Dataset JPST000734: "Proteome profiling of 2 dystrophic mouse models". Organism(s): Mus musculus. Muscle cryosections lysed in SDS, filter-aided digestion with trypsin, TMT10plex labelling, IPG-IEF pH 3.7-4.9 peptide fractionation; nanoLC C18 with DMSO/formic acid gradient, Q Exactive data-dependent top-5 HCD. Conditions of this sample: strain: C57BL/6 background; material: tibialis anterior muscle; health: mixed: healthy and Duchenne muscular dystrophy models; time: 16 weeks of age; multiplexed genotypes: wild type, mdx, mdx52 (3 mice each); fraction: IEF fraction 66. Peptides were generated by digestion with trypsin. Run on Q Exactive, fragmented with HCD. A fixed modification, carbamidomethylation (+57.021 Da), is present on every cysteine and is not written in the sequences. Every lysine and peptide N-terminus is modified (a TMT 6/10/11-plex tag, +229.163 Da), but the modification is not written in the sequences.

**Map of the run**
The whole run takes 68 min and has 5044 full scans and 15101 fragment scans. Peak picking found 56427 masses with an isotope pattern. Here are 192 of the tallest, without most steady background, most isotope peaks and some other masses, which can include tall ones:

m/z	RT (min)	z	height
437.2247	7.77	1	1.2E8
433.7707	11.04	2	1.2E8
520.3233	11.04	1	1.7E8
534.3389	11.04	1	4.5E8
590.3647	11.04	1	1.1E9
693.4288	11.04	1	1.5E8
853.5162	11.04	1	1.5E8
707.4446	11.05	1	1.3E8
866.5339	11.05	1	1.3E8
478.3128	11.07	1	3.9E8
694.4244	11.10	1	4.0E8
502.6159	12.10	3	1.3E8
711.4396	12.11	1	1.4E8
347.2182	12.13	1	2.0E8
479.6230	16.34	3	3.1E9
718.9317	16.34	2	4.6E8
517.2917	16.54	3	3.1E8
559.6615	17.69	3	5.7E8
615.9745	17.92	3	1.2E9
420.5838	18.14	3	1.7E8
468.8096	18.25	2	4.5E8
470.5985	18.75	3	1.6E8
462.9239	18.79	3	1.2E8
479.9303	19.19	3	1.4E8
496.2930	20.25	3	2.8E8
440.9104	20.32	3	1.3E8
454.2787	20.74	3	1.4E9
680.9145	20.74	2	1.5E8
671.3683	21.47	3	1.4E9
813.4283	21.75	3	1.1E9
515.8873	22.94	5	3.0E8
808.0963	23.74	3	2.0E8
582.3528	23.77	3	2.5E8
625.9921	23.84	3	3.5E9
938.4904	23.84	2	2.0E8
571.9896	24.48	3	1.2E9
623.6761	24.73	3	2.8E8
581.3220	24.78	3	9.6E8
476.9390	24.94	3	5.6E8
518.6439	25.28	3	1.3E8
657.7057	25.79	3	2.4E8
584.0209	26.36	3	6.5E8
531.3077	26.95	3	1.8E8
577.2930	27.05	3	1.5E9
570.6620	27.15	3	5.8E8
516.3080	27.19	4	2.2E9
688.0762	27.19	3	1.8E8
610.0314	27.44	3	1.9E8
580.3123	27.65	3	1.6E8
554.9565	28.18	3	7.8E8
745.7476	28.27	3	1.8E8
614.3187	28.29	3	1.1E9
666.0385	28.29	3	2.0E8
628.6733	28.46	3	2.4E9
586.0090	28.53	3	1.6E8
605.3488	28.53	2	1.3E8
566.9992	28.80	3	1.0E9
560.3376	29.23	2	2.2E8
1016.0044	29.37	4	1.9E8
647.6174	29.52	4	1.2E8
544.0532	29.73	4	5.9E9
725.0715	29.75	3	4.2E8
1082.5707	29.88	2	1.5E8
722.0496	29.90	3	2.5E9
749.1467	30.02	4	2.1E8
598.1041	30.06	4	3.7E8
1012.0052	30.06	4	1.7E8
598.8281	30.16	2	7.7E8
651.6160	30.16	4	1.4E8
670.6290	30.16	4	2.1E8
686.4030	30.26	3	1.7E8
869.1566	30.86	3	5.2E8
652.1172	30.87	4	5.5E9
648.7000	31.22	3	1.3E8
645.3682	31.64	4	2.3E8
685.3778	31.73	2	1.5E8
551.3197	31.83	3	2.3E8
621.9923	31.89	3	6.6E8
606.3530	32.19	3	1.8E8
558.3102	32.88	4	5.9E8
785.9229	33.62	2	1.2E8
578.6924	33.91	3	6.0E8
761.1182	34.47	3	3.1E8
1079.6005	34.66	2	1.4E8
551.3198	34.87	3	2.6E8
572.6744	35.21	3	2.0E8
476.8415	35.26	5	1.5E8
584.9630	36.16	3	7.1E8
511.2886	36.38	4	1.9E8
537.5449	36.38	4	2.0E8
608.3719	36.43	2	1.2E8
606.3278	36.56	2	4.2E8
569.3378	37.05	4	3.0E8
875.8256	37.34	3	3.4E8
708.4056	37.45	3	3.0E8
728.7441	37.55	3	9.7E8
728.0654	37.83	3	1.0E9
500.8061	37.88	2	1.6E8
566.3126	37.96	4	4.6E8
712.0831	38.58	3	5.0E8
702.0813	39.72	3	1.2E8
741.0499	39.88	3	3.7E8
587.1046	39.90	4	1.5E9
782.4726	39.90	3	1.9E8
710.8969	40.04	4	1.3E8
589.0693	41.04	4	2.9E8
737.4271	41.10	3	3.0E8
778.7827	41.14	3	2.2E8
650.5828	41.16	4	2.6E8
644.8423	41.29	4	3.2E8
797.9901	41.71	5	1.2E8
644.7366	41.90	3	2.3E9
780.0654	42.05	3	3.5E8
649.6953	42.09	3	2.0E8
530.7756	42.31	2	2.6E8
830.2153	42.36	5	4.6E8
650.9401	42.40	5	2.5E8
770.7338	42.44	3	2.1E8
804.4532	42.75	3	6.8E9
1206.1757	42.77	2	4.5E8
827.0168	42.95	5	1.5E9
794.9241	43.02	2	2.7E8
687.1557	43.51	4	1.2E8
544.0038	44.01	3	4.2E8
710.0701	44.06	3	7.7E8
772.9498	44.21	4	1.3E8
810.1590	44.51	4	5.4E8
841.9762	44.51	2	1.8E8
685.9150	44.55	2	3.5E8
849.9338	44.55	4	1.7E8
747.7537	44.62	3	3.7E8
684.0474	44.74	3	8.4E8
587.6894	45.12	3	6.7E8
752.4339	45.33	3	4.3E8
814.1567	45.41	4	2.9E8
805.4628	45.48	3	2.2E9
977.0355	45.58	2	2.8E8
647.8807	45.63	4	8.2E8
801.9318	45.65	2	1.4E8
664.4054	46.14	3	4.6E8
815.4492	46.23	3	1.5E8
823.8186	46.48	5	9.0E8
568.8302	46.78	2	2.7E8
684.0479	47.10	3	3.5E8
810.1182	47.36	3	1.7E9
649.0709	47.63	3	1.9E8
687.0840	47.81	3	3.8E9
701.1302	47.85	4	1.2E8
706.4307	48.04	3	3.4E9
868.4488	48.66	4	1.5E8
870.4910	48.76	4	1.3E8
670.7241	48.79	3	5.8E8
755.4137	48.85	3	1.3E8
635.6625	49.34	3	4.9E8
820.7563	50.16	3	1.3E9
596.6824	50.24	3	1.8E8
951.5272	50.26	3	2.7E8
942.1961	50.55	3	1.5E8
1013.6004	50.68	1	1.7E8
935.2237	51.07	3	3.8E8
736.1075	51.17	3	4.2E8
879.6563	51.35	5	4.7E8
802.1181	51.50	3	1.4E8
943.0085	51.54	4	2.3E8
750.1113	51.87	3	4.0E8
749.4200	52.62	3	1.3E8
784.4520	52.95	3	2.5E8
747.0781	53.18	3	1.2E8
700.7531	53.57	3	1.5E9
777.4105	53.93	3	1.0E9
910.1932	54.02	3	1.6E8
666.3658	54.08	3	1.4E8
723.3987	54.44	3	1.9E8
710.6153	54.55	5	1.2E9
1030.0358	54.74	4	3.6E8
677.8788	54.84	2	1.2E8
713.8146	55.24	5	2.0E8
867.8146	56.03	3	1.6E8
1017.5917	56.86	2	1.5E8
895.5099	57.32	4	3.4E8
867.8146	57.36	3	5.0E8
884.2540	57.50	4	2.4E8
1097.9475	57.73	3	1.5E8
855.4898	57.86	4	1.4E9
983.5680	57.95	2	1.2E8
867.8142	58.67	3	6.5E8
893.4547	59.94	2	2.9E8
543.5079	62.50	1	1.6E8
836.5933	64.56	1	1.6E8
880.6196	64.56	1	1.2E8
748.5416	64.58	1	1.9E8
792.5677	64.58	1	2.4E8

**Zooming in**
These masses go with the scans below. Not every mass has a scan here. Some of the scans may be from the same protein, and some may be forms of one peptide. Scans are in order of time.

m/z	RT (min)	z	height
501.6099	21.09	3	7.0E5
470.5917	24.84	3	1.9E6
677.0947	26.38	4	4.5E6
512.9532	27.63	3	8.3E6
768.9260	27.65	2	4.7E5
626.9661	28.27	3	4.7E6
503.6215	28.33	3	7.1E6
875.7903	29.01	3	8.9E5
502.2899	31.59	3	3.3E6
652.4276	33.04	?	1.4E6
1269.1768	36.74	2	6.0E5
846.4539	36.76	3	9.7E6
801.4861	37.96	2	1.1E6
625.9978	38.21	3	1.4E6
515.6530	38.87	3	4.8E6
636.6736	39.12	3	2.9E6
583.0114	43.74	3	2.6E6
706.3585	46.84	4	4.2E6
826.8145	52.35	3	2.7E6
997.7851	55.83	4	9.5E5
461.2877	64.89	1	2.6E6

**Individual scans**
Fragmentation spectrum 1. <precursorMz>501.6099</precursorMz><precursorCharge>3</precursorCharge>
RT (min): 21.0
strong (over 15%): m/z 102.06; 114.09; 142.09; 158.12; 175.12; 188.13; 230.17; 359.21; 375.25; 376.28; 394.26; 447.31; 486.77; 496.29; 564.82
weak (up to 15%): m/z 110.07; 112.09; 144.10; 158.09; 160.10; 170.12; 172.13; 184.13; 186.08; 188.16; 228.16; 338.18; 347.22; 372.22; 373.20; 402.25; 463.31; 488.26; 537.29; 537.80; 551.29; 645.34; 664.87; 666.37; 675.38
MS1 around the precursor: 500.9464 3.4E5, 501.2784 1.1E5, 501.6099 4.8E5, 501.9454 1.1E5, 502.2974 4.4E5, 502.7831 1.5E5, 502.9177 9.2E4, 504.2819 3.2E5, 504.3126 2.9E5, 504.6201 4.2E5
Assignment: TREEINELNR
Probability: 90%
Protein: Keratin, type II cuticular Hb1 (Krt81, Q9ERE2) (or a close relative), a common contaminant
Matched peaks: 175.12 y1 +R; 402.25 y3 +LN; 645.34 y5 +NE; 373.20 b4++; 486.77 b6++ +IN; 551.29 b7++ +E; 158.09 y1-NH3; 102.06 imm. E; 112.09 imm. R-NH3; 230.17 cleaved tag

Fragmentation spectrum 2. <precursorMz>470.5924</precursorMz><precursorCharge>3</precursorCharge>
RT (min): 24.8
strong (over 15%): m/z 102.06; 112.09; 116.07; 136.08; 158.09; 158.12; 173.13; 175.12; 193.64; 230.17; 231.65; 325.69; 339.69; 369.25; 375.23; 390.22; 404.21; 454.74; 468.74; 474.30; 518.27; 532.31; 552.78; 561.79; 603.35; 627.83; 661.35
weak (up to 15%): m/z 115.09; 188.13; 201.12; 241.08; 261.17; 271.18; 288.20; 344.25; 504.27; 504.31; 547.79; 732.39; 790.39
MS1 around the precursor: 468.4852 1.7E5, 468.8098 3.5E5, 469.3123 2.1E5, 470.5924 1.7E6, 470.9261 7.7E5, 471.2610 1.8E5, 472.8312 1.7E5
Assignment: RYEEEVSLR
Probability: 99%
Protein: Keratin, type II cuticular Hb1 (Krt81, Q9ERE2) (or a close relative), a common contaminant
Matched peaks: 175.12 y1 +R; 288.20 y2 +L; 375.23 y3 +S; 474.30 y4 +V; 603.35 y5 +E; 732.39 y6 +E; 193.64 b1++ +R; 339.69 b3++ +YE; 404.21 b4++ +E; 468.74 b5++ +E; 518.27 b6++ +V; 561.79 b7++ +S; 158.09 y1-NH3; 271.18 y2-NH3; 532.31 b2-NH3; 661.35 b3-NH3; 790.39 b4-NH3; 552.78 b7-H2O++; 173.13 int(SL-CO); 201.12 int(SL); 102.06 imm. E; 112.09 imm. R-NH3; 136.08 imm. Y; 230.17 cleaved tag

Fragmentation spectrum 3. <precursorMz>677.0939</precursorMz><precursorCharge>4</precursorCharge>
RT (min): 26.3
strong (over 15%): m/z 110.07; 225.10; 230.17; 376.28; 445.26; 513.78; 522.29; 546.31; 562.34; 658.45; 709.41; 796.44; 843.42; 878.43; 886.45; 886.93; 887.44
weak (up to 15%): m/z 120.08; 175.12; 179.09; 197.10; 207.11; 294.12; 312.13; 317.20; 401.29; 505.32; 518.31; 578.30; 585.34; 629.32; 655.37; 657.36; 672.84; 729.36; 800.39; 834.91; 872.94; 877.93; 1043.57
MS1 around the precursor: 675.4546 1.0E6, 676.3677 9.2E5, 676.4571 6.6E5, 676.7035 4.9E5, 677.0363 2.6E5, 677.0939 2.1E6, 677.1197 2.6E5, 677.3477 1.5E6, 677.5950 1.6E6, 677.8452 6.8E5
Assignment: SQTPQDTNRAEIDSHSFGEK
Probability: 99%
Protein: BCL2/adenovirus E1B 19 kDa protein-interacting protein 3 (Bnip3, O55003)
Matched peaks: 376.28 y1 +K; 505.32 y2 +E; 562.34 y3 +G; 709.41 y4 +F; 796.44 y5 +S; 317.20 b1 +S; 445.26 b2 +Q; 546.31 b3 +T; 886.45 b6 +PQD; 629.32 b9++ +TNR; 729.36 b11++ +AE; 843.42 b13++ +ID; 886.93 b14++ +S; 877.93 b14-H2O++; 518.31 a3; 672.84 precursor-NH3++++; 197.10 int(SH-CO); 225.10 int(SH); 294.12 int(SHS-H2O); 312.13 int(SHS); 110.07 imm. H; 120.08 imm. F; 230.17 cleaved tag; 878.43 b14-H2O++ isotope; 887.44 b14++ isotope

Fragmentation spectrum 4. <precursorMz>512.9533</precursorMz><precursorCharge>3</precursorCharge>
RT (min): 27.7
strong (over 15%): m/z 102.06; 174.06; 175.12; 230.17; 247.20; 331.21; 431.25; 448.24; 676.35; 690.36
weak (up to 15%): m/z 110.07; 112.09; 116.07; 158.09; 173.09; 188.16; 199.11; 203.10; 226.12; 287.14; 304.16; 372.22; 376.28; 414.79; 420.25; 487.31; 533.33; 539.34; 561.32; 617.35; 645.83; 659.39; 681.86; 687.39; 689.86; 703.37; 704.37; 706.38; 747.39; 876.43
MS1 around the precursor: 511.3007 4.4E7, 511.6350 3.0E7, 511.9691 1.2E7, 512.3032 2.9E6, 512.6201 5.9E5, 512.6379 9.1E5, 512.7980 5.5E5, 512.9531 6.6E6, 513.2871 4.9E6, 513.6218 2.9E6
Assignment: W[Dioxidation]IDAEKER
Probability: 90%
Protein: Mitochondrial inner membrane m-AAA protease component paraplegin (Spg7, Q3ULF4)
Matched peaks: 175.12 y1 +R; 304.16 y2 +E; 331.21 y3++ +K; 431.25 y5++ +AE; 448.24 b1 +W[Dioxidation]; 561.32 b2 +I; 676.35 b3 +D; 747.39 b4 +A; 876.43 b5 +E; 617.35 b6++ +K; 158.09 y1-NH3; 287.14 y2-NH3; 420.25 a1; 533.33 a2; 487.31 int(EK); 687.39 int(AEKE); 102.06 imm. E; 112.09 imm. R-NH3; 230.17 cleaved tag

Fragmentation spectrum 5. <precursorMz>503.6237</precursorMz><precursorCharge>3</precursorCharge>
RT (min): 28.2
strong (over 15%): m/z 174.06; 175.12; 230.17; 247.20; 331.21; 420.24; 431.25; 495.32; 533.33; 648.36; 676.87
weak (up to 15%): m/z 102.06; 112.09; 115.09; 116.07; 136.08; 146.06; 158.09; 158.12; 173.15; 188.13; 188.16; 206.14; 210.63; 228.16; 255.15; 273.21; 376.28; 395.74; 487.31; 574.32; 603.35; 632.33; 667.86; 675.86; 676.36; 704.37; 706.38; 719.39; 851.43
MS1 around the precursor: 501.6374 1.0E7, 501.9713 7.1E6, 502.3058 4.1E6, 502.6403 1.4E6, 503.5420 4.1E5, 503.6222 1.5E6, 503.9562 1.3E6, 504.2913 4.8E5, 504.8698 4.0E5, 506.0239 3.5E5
Compared with scan 4, the neutral mass is about 27.99 Da lighter. Shared peaks include that scan's y1, y3++ and y5++. Moved by the same mass, divided by the ion's charge: scan 4's b1 to 420.24, b2 to 533.33, b3 to 648.36, b4 to 719.39, b6++ to 603.35.
Assignment: W[Trp->Kynurenin]IDAEKER
Probability: 90%
Protein: Mitochondrial inner membrane m-AAA protease component paraplegin (Spg7, Q3ULF4)
Matched peaks: 175.12 y1 +R; 331.21 y3++ +KE; 395.74 y4++ +E; 431.25 y5++ +A; 420.24 b1 +W[Trp->Kynurenin]; 533.33 b2 +I; 648.36 b3 +D; 719.39 b4 +A; 603.35 b6++ +EK; 158.09 y1-NH3; 487.31 int(EK); 102.06 imm. E; 112.09 imm. R-NH3; 230.17 cleaved tag

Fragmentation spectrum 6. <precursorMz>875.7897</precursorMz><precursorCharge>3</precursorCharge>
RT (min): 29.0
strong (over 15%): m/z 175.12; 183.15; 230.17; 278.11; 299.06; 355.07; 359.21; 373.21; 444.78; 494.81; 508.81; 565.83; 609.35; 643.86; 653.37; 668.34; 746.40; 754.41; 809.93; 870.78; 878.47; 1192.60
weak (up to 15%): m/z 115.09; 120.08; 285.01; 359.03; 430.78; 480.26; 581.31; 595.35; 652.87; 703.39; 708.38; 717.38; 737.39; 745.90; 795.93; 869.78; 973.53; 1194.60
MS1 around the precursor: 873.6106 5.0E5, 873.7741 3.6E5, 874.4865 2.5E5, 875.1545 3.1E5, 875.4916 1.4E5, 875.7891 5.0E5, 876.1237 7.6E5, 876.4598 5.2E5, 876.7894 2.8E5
Assignment: EKTAQNSSEGQEPISTTGFR
Probability: 99%
Protein: T-cell activation inhibitor, mitochondrial (TCAIM, Q66JZ4)
Matched peaks: 175.12 y1 +R; 480.26 y4 +TGF; 581.31 y5 +T; 668.34 y6 +S; 878.47 y8 +PI; 1192.60 y11 +GQE; 359.21 b1 +E; 444.78 b4++ +KTA; 508.81 b5++ +Q; 565.83 b6++ +N; 609.35 b7++ +S; 652.87 b8++ +S; 717.38 b9++ +E; 745.90 b10++ +G; 809.93 b11++ +Q; 643.86 b8-H2O++; 708.38 b9-H2O++; 737.39 b10-NH3++; 869.78 precursor-H2O+++; 120.08 imm. F; 230.17 cleaved tag

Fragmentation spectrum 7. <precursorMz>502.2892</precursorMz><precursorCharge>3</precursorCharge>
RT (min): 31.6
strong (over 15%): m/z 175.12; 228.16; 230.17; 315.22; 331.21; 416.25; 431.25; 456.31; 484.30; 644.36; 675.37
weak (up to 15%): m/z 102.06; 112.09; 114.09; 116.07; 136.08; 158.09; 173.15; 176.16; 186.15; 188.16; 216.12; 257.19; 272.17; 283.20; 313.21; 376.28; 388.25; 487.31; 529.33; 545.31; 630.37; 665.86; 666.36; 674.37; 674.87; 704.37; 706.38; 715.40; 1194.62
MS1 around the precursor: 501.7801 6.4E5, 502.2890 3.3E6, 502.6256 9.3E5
Relative to scan 5, the neutral mass is about 4.00 Da lighter. The peaks in common include that scan's y1, y3++ and y5++. Shifted by that mass: that scan's b1 to 416.25, b2 to 529.33, b3 to 644.36, b4 to 715.40.
Assignment: WIDAEKER
Probability: 99%
Protein: Mitochondrial inner membrane m-AAA protease component paraplegin (Spg7, Q3ULF4)
Matched peaks: 175.12 y1 +R; 331.21 y3++ +KE; 431.25 y5++ +AE; 545.31 y7++ +ID; 416.25 b1 +W; 529.33 b2 +I; 644.36 b3 +D; 715.40 b4 +A; 158.09 y1-NH3; 388.25 a1; 102.06 imm. E; 112.09 imm. R-NH3; 230.17 cleaved tag

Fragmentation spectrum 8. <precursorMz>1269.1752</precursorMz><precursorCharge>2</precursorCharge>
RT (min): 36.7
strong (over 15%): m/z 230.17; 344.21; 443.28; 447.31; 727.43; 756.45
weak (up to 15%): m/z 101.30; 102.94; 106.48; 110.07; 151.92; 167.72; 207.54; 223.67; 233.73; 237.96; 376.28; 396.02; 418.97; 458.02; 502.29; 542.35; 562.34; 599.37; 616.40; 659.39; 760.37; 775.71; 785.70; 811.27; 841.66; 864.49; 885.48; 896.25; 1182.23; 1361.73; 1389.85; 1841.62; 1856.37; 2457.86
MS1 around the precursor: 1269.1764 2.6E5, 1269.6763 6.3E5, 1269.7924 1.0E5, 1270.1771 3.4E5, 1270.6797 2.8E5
Assignment: NVVGQHLQEM[Oxidation]GTIEPPDAK
Probability: 99%
Protein: SUN domain-containing protein 1 (Sun1, Q9D666)
Matched peaks: 376.28 y1 +K; 447.31 y2 +A; 562.34 y3 +D; 659.39 y4 +P; 756.45 y5 +P; 885.48 y6 +E; 344.21 b1 +N; 443.28 b2 +V; 542.35 b3 +V; 599.37 b4 +G; 727.43 b5 +Q; 864.49 b6 +H; 110.07 imm. H; 230.17 cleaved tag

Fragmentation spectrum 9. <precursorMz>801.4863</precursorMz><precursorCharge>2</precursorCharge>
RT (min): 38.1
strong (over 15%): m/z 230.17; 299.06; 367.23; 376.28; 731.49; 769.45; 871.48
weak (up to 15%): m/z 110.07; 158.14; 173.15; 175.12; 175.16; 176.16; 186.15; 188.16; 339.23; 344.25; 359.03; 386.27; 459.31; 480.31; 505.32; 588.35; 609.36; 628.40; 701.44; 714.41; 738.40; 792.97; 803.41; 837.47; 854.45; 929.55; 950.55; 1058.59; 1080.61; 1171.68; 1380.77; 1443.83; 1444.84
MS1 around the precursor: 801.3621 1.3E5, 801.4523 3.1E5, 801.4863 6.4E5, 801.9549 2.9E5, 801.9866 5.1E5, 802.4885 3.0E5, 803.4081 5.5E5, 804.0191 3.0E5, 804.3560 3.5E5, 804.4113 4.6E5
Assignment: RIEQDLLEK
Probability: 98%
Protein: Nexilin (Nexn, Q7TPW1)
Matched peaks: 376.28 y1 +K; 505.32 y2 +E; 731.49 y4 +LL; 386.27 b1 +R; 628.40 b3 +IE; 871.48 b5 +QD; 854.45 b5-NH3; 792.97 precursor-NH3++; 230.17 cleaved tag

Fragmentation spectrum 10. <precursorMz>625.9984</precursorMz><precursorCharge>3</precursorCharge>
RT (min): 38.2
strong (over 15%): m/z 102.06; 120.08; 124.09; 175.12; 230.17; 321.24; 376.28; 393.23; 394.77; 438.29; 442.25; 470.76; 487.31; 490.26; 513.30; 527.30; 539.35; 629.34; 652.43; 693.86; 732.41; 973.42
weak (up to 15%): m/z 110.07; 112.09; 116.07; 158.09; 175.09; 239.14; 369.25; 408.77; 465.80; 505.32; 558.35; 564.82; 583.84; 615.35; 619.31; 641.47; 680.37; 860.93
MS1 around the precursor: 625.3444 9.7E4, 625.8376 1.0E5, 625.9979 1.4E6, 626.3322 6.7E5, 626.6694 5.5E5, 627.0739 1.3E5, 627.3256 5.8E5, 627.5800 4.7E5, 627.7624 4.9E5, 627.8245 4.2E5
Assignment: RIGIFSE[Dehydrated]NEEVTDR
Probability: 25%
Alternatives: RIGIFS[Dehydrated]ENEEVTDR [10%]; another sequence or form [65%]
These differ only in where the modification sits.
Protein: Sarcoplasmic/endoplasmic reticulum calcium ATPase 1 (Atp2a1, Q8R429), if the peptide is right
Matched peaks (best match): 175.12 y1 +R; 490.26 y4 +VTD; 619.31 y5 +E; 973.42 y8 +E[Dehydrated]NE; 408.77 b5++; 564.82 b8++ +SE[Dehydrated]N; 629.34 b9++ +E; 693.86 b10++ +E; 158.09 y1-NH3; 539.35 b3-NH3; 652.43 b4-NH3; 102.06 imm. E; 112.09 imm. R-NH3; 120.08 imm. F; 230.17 cleaved tag

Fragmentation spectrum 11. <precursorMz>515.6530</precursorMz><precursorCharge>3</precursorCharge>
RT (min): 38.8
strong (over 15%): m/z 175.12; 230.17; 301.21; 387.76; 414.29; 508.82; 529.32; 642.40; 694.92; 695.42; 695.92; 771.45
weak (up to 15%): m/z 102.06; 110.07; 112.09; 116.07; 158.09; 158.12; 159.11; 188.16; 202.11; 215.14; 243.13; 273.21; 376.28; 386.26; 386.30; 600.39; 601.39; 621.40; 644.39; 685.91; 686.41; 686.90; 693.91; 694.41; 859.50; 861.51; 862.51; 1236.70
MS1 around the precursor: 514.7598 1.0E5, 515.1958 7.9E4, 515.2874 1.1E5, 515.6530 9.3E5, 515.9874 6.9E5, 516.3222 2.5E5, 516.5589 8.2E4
Assignment: AIDLEIKER
Probability: 99%
Protein: Nexilin (Nexn, Q7TPW1)
Matched peaks: 175.12 y1 +R; 387.76 y4++ +IKE; 508.82 y6++ +LE; 301.21 b1 +A; 414.29 b2 +I; 529.32 b3 +D; 642.40 b4 +L; 771.45 b5 +E; 621.40 b7++ +IK; 685.91 b8++ +E; 158.09 y1-NH3; 644.39 y3-NH3; 273.21 a1; 386.30 a2; 215.14 int(LE-CO); 243.13 int(LE); 600.39 int(EIK); 102.06 imm. E; 112.09 imm. R-NH3; 230.17 cleaved tag

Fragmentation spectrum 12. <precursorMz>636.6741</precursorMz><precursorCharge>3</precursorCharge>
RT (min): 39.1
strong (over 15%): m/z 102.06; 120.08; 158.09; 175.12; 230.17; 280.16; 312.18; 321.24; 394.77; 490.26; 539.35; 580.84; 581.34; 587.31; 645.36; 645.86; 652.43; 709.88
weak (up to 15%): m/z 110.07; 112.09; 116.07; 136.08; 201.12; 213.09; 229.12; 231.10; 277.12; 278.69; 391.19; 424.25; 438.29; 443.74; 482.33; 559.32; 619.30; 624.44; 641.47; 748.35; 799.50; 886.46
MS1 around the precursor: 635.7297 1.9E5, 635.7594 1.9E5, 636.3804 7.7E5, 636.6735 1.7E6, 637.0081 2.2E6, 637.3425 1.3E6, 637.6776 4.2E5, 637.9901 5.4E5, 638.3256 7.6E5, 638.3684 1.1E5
Assignment: RIGIFSE[Methyl]NEEVTDR
Probability: 35%
Alternatives: another sequence or form [65%]
Protein: Sarcoplasmic/endoplasmic reticulum calcium ATPase 1 (Atp2a1, Q8R429), if the peptide is right
Matched peaks: 175.12 y1 +R; 391.19 y3 +TD; 490.26 y4 +V; 619.30 y5 +E; 748.35 y6 +E; 278.69 b3++ +RIG; 580.84 b8++; 645.36 b9++ +E; 709.88 b10++ +E; 158.09 y1-NH3; 482.33 b2-NH3; 539.35 b3-NH3; 652.43 b4-NH3; 799.50 b5-NH3; 201.12 int(VT); 213.09 int(SE[Methyl]-H2O); 229.12 int(EV); 231.10 int(SE[Methyl]); 102.06 imm. E; 112.09 imm. R-NH3; 120.08 imm. F; 230.17 cleaved tag; 581.34 b8++ isotope; 645.86 b9++ isotope

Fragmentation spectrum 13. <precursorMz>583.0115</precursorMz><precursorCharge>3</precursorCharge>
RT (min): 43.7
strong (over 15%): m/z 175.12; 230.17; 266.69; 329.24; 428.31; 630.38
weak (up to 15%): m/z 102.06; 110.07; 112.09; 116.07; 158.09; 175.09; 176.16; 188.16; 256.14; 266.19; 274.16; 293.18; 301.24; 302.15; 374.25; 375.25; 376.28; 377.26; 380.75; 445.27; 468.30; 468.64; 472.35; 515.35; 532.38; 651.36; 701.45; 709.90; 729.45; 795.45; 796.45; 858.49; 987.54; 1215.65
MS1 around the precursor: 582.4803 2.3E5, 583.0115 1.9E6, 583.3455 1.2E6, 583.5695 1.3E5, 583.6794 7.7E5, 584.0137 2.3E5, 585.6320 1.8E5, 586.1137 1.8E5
Assignment: VVW[Oxidation]VEEIDKR
Probability: 35%
Alternatives: VVW[Oxidation]VEELDKR [35%]; another sequence or form [30%]
Mass alone cannot separate the I and L versions.
Protein: ATP-dependent RNA helicase DDX3X (Ddx3x, Q62167) (or a close relative), if the peptide is right
Matched peaks (best match): 175.12 y1 +R; 532.38 y2 +K; 266.69 y2++; 380.75 y4++ +ID; 445.27 y5++ +E; 709.90 y9++; 329.24 b1 +V; 428.31 b2 +V; 630.38 b3 +W[Oxidation]; 729.45 b4 +V; 858.49 b5 +E; 987.54 b6 +E; 1215.65 b8 +ID; 158.09 y1-NH3; 515.35 y2-NH3; 651.36 y8-H2O++; 301.24 a1; 701.45 a4; 274.16 int(VW[Oxidation]-CO); 302.15 int(VW[Oxidation]); 102.06 imm. E; 112.09 imm. R-NH3; 230.17 cleaved tag

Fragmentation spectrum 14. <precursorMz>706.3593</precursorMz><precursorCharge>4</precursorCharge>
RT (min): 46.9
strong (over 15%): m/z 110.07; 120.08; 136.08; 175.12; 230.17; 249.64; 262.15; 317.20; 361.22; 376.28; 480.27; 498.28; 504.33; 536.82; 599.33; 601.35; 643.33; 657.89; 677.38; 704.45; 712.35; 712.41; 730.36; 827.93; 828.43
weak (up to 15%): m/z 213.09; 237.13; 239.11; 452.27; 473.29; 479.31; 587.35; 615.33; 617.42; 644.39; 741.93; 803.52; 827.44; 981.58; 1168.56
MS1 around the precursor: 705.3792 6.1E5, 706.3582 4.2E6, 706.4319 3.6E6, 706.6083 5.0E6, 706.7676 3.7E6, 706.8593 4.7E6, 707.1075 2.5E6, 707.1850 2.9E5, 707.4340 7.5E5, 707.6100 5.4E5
Assignment: SYYSFTGFKDPDEDLTHVSR
Probability: 99%
Protein: T-cell activation inhibitor, mitochondrial (TCAIM, Q66JZ4)
Matched peaks: 175.12 y1 +R; 262.15 y2 +S; 361.22 y3 +V; 498.28 y4 +H; 249.64 y4++; 599.33 y5 +T; 712.41 y6 +L; 827.44 y7 +D; 1168.56 y10 +PDE; 317.20 b1 +S; 480.27 b2 +Y; 643.33 b3 +Y; 730.36 b4 +S; 827.93 b10++; 712.35 b4-H2O; 452.27 a2; 615.33 a3; 213.09 int(DP); 237.13 int(HV); 239.11 int(TH); 473.29 int(KD); 677.38 int(GFKD); 110.07 imm. H; 120.08 imm. F; 136.08 imm. Y; 230.17 cleaved tag; 828.43 b10++ isotope

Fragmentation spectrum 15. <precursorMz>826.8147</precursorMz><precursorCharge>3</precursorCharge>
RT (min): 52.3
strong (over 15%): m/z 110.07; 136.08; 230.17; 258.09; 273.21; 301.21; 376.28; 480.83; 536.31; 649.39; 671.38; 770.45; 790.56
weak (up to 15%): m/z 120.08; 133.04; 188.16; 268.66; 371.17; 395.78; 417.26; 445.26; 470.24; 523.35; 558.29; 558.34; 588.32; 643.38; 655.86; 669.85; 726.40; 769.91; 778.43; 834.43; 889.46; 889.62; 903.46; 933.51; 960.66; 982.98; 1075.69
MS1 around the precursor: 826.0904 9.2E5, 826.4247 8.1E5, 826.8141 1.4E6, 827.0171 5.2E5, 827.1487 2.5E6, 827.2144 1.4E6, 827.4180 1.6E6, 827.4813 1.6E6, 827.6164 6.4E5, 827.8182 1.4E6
Assignment: APCIVYIDEIDAVGKK
Probability: 99%
Protein: Mitochondrial inner membrane m-AAA protease component paraplegin (Spg7, Q3ULF4)
Matched peaks: 376.28 y1 +K; 790.56 y3 +GK; 395.78 y3++; 889.62 y4 +V; 960.66 y5 +A; 480.83 y5++; 1075.69 y6 +D; 301.21 b1 +A; 558.29 b3 +PC; 671.38 b4 +I; 770.45 b5 +V; 933.51 b6 +Y; 273.21 a1; 643.38 a4; 371.17 int(PCI); 470.24 int(PCIV); 133.04 imm. C(cam); 136.08 imm. Y; 230.17 cleaved tag

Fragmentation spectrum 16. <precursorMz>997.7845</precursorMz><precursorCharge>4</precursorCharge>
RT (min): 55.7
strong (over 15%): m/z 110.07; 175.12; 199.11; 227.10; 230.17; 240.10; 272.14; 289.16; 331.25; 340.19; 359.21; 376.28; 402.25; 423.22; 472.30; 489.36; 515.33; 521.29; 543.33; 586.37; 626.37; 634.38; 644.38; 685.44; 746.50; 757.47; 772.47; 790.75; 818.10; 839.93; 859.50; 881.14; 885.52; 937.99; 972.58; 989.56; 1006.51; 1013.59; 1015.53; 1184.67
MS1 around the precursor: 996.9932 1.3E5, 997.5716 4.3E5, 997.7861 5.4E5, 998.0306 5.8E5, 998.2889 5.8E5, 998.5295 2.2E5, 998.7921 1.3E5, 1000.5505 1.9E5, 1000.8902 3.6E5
Assignment: ELATLQQQSPEHSLTHPELTVAVEM[Oxidation]LSSVALINR with an M+1 precursor
Probability: 85%
Alternatives: ELATLQQQSPEHSLTHP[Oxidation]ELTVAVEMLSSVALINR with an M+1 precursor [10%]
These differ only in where the modification sits.
Protein: Ras GTPase-activating-like protein IQGAP1 (Iqgap1, Q9JKF1)
Matched peaks (best match): 175.12 y1 +R; 289.16 y2 +N; 402.25 y3 +I; 515.33 y4 +L; 586.37 y5 +A; 685.44 y6 +V; 772.47 y7 +S; 859.50 y8 +S; 972.58 y9 +L; 359.21 b1 +E; 472.30 b2 +L; 543.33 b3 +A; 644.38 b4 +T; 757.47 b5 +L; 885.52 b6 +Q; 1013.59 b7 +Q; 839.93 b13++; 1015.53 b16++ +LTH; 272.14 y2-NH3; 1184.67 y11-CH4SO; 626.37 b4-H2O; 937.99 b15-H2O++; 1006.51 b16-H2O++; 199.11 int(PE-CO); 227.10 int(PE); 340.19 int(PEL); 110.07 imm. H; 230.17 cleaved tag

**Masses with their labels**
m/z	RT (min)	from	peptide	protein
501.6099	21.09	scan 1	TREEINELNR	Krt81 (or a close relative), a contaminant
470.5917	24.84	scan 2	RYEEEVSLR	Krt81 (or a close relative), a contaminant
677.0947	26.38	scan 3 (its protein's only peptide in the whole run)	SQTPQDTNRAEIDSHSFGEK	Bnip3 (rests on one peptide)
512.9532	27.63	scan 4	W[Dioxidation]IDAEKER	Spg7
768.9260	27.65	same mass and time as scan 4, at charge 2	W[Dioxidation]IDAEKER	Spg7
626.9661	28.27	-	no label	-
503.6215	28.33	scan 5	W[Trp->Kynurenin]IDAEKER	Spg7
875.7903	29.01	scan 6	EKTAQNSSEGQEPISTTGFR	TCAIM
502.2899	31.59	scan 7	WIDAEKER	Spg7
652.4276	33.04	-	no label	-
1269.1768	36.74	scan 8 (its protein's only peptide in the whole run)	NVVGQHLQEM[Oxidation]GTIEPPDAK	Sun1 (rests on one peptide)
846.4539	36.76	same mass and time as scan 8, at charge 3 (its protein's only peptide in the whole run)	NVVGQHLQEM[Oxidation]GTIEPPDAK	Sun1 (rests on one peptide)
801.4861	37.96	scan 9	RIEQDLLEK	Nexn
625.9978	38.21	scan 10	RIGIFSE[Dehydrated]NEEVTDR (only a guess)	Atp2a1, if the peptide is right
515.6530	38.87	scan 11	AIDLEIKER	Nexn
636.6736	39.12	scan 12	RIGIFSE[Methyl]NEEVTDR (only a guess)	Atp2a1, if the peptide is right
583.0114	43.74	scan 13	VVW[Oxidation]VEEIDKR (only a guess)	Ddx3x (or a close relative), if the peptide is right
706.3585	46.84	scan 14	SYYSFTGFKDPDEDLTHVSR	TCAIM
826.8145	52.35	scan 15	APCIVYIDEIDAVGKK	Spg7
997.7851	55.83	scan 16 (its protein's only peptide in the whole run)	ELATLQQQSPEHSLTHPELTVAVEM[Oxidation]LSSVALINR with an M+1 precursor (site uncertain)	Iqgap1 (rests on one peptide)
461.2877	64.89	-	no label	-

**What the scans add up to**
- Scans 1 and 2: 2 peptides of Keratin, type II cuticular Hb1 (Krt81, Q9ERE2), a common contaminant. These scans cover residues 193-201 and 318-327 of its 481 residues. Each could also come from a close relative.
- Scans 4, 5, 7 and 15: 2 peptides of Mitochondrial inner membrane m-AAA protease component paraplegin (Spg7, Q3ULF4). These scans cover residues 401-416 and 763-770 of its 781 residues.
- Scans 6 and 14: 2 peptides of T-cell activation inhibitor, mitochondrial (TCAIM, Q66JZ4). These scans cover residues 91-110 and 167-186 of its 499 residues.
- Scans 9 and 11: 2 peptides of Nexilin (Nexn, Q7TPW1). These scans cover residues 64-72 and 407-415 of its 607 residues.